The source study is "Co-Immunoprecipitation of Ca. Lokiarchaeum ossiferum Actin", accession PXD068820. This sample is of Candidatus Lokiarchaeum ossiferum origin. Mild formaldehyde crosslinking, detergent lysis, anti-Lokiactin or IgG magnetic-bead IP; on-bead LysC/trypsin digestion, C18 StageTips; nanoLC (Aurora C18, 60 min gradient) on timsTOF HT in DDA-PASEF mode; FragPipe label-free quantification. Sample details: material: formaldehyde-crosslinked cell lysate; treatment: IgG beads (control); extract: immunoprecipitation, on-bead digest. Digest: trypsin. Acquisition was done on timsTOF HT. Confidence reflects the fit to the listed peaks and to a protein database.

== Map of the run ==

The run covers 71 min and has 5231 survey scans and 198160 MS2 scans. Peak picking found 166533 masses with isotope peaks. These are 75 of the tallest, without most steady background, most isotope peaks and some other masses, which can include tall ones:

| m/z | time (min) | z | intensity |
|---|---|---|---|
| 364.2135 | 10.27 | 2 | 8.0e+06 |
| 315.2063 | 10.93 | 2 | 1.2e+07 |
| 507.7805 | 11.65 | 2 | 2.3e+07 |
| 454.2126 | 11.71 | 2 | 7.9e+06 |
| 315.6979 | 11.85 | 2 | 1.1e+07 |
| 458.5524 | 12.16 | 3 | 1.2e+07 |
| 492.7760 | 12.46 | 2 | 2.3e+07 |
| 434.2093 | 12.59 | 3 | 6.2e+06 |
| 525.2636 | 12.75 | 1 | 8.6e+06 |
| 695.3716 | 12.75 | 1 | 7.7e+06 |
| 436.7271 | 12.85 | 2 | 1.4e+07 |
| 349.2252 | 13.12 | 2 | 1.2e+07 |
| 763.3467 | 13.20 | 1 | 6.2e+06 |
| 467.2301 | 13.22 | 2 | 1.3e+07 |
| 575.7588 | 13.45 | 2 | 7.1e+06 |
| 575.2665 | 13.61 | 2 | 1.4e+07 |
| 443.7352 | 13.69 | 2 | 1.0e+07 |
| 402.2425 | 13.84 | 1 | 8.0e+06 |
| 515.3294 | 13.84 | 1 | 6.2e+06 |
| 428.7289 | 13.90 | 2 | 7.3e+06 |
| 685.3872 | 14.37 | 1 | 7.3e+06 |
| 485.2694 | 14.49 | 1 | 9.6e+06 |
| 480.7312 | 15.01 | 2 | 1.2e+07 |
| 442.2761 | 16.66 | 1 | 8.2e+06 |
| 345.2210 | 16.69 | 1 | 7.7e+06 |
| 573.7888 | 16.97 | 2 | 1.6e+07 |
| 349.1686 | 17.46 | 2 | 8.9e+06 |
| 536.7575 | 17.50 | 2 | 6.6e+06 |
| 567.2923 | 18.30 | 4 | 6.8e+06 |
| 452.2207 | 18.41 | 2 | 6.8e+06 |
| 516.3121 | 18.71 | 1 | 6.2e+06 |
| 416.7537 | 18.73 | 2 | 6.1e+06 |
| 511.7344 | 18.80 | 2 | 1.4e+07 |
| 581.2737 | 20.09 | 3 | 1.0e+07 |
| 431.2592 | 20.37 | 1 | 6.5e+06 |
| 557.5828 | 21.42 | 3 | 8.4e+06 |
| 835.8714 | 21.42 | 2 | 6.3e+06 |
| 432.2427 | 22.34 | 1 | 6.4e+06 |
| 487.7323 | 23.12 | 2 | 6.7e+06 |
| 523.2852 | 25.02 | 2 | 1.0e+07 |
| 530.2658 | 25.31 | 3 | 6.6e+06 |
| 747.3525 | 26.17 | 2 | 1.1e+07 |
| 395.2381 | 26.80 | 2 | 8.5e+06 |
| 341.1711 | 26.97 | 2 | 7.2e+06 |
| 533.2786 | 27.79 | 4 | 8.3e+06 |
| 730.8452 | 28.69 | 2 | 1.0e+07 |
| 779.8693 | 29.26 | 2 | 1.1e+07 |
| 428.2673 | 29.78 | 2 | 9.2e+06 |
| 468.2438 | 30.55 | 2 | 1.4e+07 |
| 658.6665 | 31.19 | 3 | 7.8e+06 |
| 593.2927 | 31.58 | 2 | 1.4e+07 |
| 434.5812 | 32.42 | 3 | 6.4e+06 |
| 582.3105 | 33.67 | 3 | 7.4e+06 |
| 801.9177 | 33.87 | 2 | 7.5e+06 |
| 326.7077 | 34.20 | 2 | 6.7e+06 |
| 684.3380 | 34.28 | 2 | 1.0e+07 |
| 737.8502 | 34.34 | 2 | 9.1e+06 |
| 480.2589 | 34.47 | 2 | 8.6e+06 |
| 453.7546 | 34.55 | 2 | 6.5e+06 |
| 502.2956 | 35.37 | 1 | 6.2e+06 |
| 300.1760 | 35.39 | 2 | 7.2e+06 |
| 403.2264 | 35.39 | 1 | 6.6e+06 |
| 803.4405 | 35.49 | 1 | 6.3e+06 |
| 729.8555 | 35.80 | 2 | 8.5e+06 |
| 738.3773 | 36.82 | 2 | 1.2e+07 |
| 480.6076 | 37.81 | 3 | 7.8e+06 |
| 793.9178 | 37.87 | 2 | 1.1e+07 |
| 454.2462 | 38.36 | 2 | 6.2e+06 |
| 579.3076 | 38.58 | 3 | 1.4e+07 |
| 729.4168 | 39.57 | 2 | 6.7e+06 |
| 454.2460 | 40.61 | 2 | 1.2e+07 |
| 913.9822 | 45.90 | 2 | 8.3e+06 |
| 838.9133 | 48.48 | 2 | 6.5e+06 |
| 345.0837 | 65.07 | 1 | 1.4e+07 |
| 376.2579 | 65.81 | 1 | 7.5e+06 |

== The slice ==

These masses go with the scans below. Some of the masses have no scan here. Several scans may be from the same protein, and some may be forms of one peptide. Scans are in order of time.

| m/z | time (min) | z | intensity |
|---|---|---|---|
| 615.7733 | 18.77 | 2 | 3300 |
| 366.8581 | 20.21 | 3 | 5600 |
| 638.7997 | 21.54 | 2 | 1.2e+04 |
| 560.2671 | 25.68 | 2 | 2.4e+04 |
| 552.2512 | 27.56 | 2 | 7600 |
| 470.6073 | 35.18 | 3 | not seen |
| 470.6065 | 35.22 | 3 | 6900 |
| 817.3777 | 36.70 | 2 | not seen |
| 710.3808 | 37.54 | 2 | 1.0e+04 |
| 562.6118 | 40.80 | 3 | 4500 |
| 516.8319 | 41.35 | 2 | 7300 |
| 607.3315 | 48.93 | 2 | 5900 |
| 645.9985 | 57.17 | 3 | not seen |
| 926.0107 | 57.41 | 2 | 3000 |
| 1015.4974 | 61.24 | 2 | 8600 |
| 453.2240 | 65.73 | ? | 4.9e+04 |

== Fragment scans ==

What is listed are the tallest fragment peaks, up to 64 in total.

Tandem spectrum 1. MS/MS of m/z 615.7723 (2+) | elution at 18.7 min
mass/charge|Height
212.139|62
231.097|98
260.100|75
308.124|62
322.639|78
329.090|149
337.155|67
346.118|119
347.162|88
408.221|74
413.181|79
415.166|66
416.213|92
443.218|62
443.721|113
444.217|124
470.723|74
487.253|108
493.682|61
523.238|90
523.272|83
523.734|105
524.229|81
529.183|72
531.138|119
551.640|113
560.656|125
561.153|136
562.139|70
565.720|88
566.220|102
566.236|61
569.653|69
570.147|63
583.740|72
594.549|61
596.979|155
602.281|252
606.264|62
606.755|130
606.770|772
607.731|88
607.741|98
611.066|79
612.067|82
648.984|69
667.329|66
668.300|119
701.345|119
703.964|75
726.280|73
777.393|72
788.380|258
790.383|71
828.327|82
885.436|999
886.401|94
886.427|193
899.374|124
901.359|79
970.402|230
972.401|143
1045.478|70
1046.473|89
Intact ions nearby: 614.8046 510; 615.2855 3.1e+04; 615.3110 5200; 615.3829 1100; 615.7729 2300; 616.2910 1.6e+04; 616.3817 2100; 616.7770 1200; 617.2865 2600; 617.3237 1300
Match: QGC[Carbamidomethyl]PSVDAGPDK
Match confidence: very high, 99%
Fragment ions: 885.436 = y9, 606.770 = parent-H2O++, 788.380 = y8, 602.281 = y6, 329.090 = b3-NH3, 701.345 = y7, 346.118 = b3, 487.253 = y5, 416.213 = y4, 523.238 = y10++, 1046.473 = y10 isotope, 726.280 = b7-H2O, 1045.478 = y10, 443.218 = y9++

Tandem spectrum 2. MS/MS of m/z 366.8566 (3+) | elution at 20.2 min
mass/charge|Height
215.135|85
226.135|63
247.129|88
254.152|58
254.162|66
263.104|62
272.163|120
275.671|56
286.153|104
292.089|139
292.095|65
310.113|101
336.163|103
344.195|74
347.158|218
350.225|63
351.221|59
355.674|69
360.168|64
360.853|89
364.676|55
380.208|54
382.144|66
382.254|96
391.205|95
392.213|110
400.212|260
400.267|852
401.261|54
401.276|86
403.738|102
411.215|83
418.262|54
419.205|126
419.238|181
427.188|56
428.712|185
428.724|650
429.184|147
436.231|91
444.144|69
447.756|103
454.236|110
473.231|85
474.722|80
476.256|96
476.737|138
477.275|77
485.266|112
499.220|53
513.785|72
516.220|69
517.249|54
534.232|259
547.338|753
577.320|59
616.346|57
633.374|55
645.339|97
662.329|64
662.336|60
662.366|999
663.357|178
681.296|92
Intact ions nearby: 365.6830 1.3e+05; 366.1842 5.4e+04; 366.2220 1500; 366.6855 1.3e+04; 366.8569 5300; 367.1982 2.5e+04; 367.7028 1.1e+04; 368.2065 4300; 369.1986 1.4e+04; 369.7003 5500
Match: ELGHDFPRK
Match confidence: high, 90%
Fragment ions: 662.366 = y5, 400.267 = y3, 547.338 = y4, 428.724 = y7++, 400.212 = y6++, 534.232 = b5-H2O, 476.737 = b8++, 419.205 = b4-H2O, 272.163 = a3, 485.266 = y8++, 286.153 = y7+++, 310.113 = int(GHD), 645.339 = y5-NH3, 382.254 = y3-H2O, 476.256 = y8-H2O++, 391.205 = y6-H2O++, 681.296 = b6-H2O, 360.853 = parent-H2O+++, 215.135 = a2, 254.162 = int(PR), 263.104 = int(DF)

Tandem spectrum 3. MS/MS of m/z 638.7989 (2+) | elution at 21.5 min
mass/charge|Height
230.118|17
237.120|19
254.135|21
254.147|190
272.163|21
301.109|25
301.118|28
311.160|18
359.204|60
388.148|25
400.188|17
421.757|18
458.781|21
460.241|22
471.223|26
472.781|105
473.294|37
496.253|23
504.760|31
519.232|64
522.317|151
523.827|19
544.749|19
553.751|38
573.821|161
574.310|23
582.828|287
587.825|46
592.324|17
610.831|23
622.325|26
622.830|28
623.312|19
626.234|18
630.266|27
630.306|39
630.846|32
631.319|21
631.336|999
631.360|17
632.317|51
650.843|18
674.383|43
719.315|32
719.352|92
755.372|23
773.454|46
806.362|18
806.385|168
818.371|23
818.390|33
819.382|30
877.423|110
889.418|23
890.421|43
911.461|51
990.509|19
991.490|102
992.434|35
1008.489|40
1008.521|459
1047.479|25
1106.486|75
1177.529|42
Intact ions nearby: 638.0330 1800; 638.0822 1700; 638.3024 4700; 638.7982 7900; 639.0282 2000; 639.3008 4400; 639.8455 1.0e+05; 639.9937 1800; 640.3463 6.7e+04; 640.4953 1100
Match: VANDASSIC[Carbamidomethyl]SPR
Match confidence: very high, 99%
Fragment ions: 806.385 = y7, 877.423 = y8, 719.352 = y6, 1106.486 = y10, 519.232 = y4, 359.204 = y3, 632.317 = y5, 1177.529 = y11, 553.751 = y10++, 992.434 = y9, 471.223 = b5, 544.749 = y10-H2O++, 400.188 = b4

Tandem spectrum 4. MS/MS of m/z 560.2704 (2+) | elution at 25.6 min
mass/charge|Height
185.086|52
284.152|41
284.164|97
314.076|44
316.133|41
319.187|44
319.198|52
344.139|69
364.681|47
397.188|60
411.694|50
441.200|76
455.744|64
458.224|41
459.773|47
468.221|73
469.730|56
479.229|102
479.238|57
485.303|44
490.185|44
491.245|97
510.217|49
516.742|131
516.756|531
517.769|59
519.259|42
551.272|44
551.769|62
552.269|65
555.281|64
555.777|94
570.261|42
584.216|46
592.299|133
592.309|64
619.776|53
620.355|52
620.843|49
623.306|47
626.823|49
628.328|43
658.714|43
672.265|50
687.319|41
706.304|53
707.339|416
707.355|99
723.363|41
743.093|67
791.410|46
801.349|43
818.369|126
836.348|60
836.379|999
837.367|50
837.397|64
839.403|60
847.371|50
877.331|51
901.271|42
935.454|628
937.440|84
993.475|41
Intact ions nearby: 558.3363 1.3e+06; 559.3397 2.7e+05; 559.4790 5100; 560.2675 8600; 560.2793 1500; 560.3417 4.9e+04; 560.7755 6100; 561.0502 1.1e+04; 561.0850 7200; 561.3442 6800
Match: unassigned

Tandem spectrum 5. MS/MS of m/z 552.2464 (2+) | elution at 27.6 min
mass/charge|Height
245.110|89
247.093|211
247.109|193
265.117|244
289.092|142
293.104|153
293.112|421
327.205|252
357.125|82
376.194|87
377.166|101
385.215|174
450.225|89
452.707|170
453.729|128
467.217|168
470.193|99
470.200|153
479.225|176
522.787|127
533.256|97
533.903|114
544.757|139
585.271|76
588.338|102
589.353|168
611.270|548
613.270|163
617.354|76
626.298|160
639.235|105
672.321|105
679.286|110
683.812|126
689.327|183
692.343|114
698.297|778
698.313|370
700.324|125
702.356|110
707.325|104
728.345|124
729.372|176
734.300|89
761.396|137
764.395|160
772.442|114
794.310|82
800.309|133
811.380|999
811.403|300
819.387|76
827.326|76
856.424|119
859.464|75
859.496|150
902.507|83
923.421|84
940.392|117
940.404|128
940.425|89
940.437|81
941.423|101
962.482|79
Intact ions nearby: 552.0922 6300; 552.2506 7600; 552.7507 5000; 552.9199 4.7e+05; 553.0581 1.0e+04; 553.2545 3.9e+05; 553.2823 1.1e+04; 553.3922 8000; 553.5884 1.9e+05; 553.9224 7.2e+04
Match: YEISYADDK
Match confidence: very high, 99%
Fragment ions: 811.380 = y7, 698.297 = y6, 611.270 = y5, 293.112 = b2, 265.117 = a2, 377.166 = y3, 941.423 = y8 isotope, 245.110 = y2-NH3, 940.425 = y8

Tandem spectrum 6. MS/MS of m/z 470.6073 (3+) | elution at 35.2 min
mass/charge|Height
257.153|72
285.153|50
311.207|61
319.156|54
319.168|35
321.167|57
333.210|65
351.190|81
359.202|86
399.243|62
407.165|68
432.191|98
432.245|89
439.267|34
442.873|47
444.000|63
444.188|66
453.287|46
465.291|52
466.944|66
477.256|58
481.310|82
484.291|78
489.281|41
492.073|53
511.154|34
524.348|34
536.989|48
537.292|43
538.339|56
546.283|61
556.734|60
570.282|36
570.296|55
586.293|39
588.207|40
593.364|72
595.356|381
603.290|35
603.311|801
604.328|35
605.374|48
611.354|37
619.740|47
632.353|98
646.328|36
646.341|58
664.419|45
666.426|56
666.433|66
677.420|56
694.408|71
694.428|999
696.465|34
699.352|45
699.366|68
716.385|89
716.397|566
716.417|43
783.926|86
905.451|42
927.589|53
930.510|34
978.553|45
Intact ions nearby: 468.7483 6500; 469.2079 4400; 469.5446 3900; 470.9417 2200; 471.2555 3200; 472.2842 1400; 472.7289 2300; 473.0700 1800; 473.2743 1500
Match: KPIAAGGVLGNIGDK
Match confidence: very high, 99%
Fragment ions: 694.428 = b8, 603.311 = y6, 716.397 = y7, 595.356 = b7, 632.353 = b14++, 432.245 = y4, 481.310 = b5, 699.366 = y7-NH3, 546.283 = y5, 538.339 = b6, 666.426 = a8, 319.156 = y3, 586.293 = y6-NH3

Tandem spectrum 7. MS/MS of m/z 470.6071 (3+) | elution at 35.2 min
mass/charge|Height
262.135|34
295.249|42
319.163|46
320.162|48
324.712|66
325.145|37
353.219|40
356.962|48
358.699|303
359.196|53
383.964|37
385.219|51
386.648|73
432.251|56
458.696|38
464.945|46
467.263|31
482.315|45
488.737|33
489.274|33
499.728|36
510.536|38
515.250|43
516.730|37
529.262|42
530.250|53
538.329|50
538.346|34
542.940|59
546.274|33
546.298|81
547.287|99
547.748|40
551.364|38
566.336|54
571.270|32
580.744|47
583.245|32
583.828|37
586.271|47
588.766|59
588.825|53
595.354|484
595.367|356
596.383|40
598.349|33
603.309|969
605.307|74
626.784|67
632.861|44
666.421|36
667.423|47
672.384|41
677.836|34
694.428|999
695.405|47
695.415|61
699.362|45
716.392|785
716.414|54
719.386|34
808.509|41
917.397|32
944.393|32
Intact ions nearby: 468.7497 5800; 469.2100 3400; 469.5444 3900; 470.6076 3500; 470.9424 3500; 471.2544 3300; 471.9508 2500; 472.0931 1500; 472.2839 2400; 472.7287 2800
Same precursor as scan 6 and at about the same time. The peaks in common include that scan's b6, b7, b8, y3, y4, y6 and y7.
Match: KPIAAGGVLGNIGDK
Match confidence: very high, 99%
Fragment ions: 694.428 = b8, 603.309 = y6, 716.392 = y7, 595.354 = b7, 358.699 = y7++, 546.298 = y5, 432.251 = y4, 566.336 = b13-NH3++, 538.329 = b6, 586.271 = y6-NH3, 319.163 = y3, 699.362 = y7-NH3, 632.861 = y14-NH3++, 529.262 = y5-NH3, 353.219 = int(PIAA), 583.828 = y13-H2O++, 262.135 = y2, 467.263 = int(PIAAGG)

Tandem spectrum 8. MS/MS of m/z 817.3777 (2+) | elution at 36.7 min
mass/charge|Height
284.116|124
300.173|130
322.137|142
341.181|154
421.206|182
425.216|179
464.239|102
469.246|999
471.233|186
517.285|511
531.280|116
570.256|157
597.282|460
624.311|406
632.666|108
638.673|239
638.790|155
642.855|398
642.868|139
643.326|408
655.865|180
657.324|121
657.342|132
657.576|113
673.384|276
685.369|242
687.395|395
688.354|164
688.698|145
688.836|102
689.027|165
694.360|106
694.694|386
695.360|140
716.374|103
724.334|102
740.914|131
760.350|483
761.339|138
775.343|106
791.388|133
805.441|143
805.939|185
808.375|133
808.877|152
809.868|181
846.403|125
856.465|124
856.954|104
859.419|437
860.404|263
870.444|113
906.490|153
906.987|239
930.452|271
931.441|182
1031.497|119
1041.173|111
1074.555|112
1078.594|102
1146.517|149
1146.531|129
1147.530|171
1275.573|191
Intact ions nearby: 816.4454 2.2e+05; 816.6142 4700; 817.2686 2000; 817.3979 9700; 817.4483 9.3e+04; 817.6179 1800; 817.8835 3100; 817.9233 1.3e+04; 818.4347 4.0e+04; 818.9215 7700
Match: no reliable match

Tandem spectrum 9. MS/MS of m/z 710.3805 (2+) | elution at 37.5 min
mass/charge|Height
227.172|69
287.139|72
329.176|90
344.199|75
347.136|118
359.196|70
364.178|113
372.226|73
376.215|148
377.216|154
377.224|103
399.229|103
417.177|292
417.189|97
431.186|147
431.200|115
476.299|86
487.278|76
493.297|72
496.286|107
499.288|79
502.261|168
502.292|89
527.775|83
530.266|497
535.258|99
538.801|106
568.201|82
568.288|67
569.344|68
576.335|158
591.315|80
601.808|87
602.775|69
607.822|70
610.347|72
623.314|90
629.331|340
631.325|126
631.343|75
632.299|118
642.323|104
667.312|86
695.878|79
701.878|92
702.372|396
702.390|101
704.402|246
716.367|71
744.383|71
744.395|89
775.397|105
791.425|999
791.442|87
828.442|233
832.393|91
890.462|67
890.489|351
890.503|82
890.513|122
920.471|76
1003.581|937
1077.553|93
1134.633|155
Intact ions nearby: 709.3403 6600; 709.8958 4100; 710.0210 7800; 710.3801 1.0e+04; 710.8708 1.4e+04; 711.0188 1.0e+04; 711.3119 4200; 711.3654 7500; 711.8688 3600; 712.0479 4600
Match: ADVMLVSQTVTQK
Match confidence: very high, 99%
Fragment ions: 791.425 = y7, 1003.581 = y9, 530.266 = b5, 890.489 = y8, 629.331 = b6, 417.177 = b4, 704.402 = y6, 576.335 = y5, 1134.633 = y10, 376.215 = y3, 701.878 = parent-NH3++, 502.292 = y9++, 344.199 = int(VML), 493.297 = y9-H2O++, 716.367 = b7, 359.196 = y3-NH3

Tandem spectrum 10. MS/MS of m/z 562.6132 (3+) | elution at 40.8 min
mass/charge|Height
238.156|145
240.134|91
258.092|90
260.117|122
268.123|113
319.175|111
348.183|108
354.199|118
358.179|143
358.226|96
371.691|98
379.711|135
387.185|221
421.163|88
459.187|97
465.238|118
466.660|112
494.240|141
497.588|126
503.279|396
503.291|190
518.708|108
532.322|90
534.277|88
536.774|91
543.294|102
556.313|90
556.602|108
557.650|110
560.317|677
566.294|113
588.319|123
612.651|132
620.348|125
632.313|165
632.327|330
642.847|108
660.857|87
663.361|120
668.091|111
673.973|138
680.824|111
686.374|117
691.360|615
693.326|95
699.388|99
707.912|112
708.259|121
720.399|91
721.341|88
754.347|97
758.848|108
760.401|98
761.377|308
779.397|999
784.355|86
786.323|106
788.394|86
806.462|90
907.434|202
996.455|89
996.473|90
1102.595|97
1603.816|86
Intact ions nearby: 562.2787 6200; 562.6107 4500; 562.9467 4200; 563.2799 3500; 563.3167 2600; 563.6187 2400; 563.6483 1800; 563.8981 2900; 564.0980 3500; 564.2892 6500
Match: KFQVGMSEFEVQEK
Match confidence: high, 90%
Fragment ions: 779.397 = y6, 560.317 = b5, 691.360 = b6, 503.279 = y4, 632.327 = y5, 761.377 = b7-NH3, 387.185 = y3-NH3, 907.434 = b8, 503.291 = b4, 663.361 = a6, 556.602 = parent-H2O+++, 543.294 = b5-NH3, 532.322 = a5

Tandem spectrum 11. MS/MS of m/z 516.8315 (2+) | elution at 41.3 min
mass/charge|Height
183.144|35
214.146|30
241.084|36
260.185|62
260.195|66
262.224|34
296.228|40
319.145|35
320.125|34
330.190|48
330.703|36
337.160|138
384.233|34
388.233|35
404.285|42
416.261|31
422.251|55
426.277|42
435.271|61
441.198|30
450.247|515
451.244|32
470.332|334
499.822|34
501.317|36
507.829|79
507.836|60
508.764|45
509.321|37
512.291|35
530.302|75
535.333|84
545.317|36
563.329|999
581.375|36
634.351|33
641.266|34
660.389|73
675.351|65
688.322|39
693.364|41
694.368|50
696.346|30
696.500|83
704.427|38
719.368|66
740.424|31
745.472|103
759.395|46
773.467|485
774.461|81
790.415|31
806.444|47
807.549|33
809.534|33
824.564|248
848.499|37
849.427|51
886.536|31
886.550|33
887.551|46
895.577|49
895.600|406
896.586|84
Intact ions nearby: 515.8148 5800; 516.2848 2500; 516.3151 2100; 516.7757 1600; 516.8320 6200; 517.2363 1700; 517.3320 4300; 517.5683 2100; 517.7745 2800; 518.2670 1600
Match: HAQLIPILK
Match confidence: very high, 99%
Fragment ions: 563.329 = b5, 450.247 = b4, 773.467 = b7, 895.600 = y8, 470.332 = y4, 824.564 = y7, 337.160 = b3, 745.472 = a7, 535.333 = a5, 696.500 = y6, 507.829 = parent-H2O++, 660.389 = b6, 260.195 = y2, 435.271 = b8-NH3++, 422.251 = a4, 545.317 = b5-H2O, 319.145 = b3-H2O, 886.550 = b8

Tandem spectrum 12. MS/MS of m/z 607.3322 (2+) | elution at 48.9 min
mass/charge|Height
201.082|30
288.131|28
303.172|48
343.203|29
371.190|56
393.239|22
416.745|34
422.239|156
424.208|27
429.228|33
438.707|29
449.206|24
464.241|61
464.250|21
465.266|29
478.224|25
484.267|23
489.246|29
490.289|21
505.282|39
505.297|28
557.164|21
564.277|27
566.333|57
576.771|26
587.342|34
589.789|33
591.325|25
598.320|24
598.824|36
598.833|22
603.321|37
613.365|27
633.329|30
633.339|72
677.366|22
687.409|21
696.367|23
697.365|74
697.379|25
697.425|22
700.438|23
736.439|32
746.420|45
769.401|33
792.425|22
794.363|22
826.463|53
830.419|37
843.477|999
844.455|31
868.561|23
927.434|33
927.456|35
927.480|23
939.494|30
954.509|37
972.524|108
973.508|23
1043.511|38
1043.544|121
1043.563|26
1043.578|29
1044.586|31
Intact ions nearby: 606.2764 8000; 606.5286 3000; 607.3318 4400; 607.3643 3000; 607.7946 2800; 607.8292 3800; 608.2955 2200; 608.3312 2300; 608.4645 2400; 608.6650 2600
Match: GLAEPLQNLMK
Match confidence: very high, 99%
Fragment ions: 843.477 = y7, 422.239 = y7++, 972.524 = y8, 633.339 = y5, 566.333 = int(PLQNL), 371.190 = b4, 826.463 = y7-NH3, 746.420 = y6, 505.282 = y4, 954.509 = y8-H2O, 598.824 = parent-NH3++, 1043.563 = y9, 598.320 = parent-H2O++

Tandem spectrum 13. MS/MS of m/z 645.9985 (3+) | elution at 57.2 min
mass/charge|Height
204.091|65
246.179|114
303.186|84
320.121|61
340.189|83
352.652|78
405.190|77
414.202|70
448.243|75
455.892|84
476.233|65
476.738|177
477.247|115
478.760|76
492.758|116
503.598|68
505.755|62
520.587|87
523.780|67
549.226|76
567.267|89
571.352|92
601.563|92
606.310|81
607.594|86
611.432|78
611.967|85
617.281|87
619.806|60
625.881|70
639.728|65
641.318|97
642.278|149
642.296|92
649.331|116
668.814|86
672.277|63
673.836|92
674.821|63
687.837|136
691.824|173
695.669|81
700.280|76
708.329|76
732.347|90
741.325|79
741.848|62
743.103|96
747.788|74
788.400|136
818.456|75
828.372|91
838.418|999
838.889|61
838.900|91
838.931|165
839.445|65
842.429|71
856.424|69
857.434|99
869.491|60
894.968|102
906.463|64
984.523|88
Match: FITSIHDLGPFEADFVK
Match confidence: high, 90%
Fragment ions: 838.418 = y15++, 476.738 = y8++, 687.837 = y12++, 492.758 = b9++, 246.179 = y2, 894.968 = y16++, 984.523 = b9

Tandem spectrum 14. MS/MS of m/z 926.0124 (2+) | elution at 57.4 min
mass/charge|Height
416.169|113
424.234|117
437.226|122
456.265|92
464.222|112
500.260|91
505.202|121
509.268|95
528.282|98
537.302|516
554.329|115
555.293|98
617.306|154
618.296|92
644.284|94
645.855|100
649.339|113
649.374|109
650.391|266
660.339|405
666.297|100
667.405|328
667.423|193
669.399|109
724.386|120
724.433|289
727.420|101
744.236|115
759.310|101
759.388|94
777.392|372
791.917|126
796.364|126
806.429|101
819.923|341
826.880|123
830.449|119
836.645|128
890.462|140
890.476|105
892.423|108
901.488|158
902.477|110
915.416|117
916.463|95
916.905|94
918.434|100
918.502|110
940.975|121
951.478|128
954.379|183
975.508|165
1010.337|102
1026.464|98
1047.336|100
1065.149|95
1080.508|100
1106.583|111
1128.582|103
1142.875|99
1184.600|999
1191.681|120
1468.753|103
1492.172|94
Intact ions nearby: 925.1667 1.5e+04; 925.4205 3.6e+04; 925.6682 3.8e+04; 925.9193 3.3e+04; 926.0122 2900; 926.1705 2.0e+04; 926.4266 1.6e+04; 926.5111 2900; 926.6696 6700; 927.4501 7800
Match: VLGLGNIGPEAGLPVMEGK
Match confidence: very high, 99%
Fragment ions: 1184.600 = y12, 537.302 = b6-NH3, 660.339 = y6, 819.923 = y17++, 667.405 = b7, 724.433 = b8, 650.391 = b7-NH3, 901.488 = y9, 1191.681 = b13, 830.449 = y8, 554.329 = b6, 649.339 = y13++, 464.222 = y4, 1468.753 = y15, 555.293 = y11-H2O++

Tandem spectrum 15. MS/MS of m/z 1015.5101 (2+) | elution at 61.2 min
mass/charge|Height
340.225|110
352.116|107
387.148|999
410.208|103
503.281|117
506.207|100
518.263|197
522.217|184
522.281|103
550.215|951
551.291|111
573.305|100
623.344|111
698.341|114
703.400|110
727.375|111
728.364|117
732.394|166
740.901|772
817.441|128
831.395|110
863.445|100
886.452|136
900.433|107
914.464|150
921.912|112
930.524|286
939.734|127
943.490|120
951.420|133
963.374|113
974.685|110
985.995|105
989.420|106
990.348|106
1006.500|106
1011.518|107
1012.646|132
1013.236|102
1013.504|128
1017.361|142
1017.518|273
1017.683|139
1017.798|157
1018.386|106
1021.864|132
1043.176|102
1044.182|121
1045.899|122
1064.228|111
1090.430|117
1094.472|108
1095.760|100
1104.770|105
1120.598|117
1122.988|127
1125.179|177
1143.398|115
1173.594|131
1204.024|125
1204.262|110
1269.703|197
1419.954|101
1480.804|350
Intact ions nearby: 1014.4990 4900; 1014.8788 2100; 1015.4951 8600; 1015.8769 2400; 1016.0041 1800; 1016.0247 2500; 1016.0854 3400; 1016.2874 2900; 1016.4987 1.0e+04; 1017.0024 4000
Match: [Acetyl]-SQEYPNPELLNSIINEK
Match confidence: high, 90%
Fragment ions: 387.148 = b3, 550.215 = b4, 740.901 = y13++, 1480.804 = y13, 930.524 = y8, 1269.703 = y11, 522.217 = a4, 732.394 = y13-NH3++, 817.441 = y7, 503.281 = y4, 703.400 = y6, 1006.500 = parent-H2O++

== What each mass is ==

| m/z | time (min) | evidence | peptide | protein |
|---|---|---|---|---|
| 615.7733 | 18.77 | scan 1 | QGC[Carbamidomethyl]PSVDAGPDK | Methionine aminopeptidase 1, mitochondrial (A0ABY6HVJ2) |
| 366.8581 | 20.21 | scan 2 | ELGHDFPRK | Methionine aminopeptidase 1, mitochondrial (A0ABY6HVJ2) |
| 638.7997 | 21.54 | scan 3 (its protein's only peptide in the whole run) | VANDASSIC[Carbamidomethyl]SPR | Uncharacterized protein (A0ABY6HWU1) (rests on one peptide) |
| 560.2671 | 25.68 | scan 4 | unlabelled | - |
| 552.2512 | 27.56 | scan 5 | YEISYADDK | ABC transmembrane type-1 domain-containing protein (A0ABY6HLP8) |
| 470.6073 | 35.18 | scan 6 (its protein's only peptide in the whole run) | KPIAAGGVLGNIGDK | rpl30 (rests on one peptide) |
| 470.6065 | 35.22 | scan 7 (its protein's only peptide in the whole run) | KPIAAGGVLGNIGDK | rpl30 (rests on one peptide) |
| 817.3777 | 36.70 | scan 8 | unlabelled | - |
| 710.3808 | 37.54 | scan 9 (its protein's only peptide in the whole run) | ADVMLVSQTVTQK | Glutamate mutase sigma subunit (A0ABY6HS12) (rests on one peptide) |
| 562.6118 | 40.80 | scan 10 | KFQVGMSEFEVQEK | Methionine aminopeptidase 1, mitochondrial (A0ABY6HVJ2) |
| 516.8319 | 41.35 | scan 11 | HAQLIPILK | Methionine aminopeptidase 1, mitochondrial (A0ABY6HVJ2) |
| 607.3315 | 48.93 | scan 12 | GLAEPLQNLMK | Methionine aminopeptidase 1, mitochondrial (A0ABY6HVJ2) |
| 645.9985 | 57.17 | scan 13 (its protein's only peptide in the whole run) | FITSIHDLGPFEADFVK | D-inositol-3-phosphate glycosyltransferase (A0ABY6HWR9) (rests on one peptide) |
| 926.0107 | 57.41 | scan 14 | VLGLGNIGPEAGLPVMEGK | NAD-dependent malic enzyme (A0ABY6HWL1) |
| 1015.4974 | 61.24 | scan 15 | [Acetyl]-SQEYPNPELLNSIINEK | Methionine aminopeptidase 1, mitochondrial (A0ABY6HVJ2) |
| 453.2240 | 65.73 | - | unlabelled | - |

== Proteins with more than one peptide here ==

- Scans 1, 2, 10, 11, 12 and 15: 6 peptides of Methionine aminopeptidase 1, mitochondrial (NEF87_003172, A0ABY6HVJ2). These scans cover residues 2-27, 101-111, 190-203 and 220-240 of its 405 residues.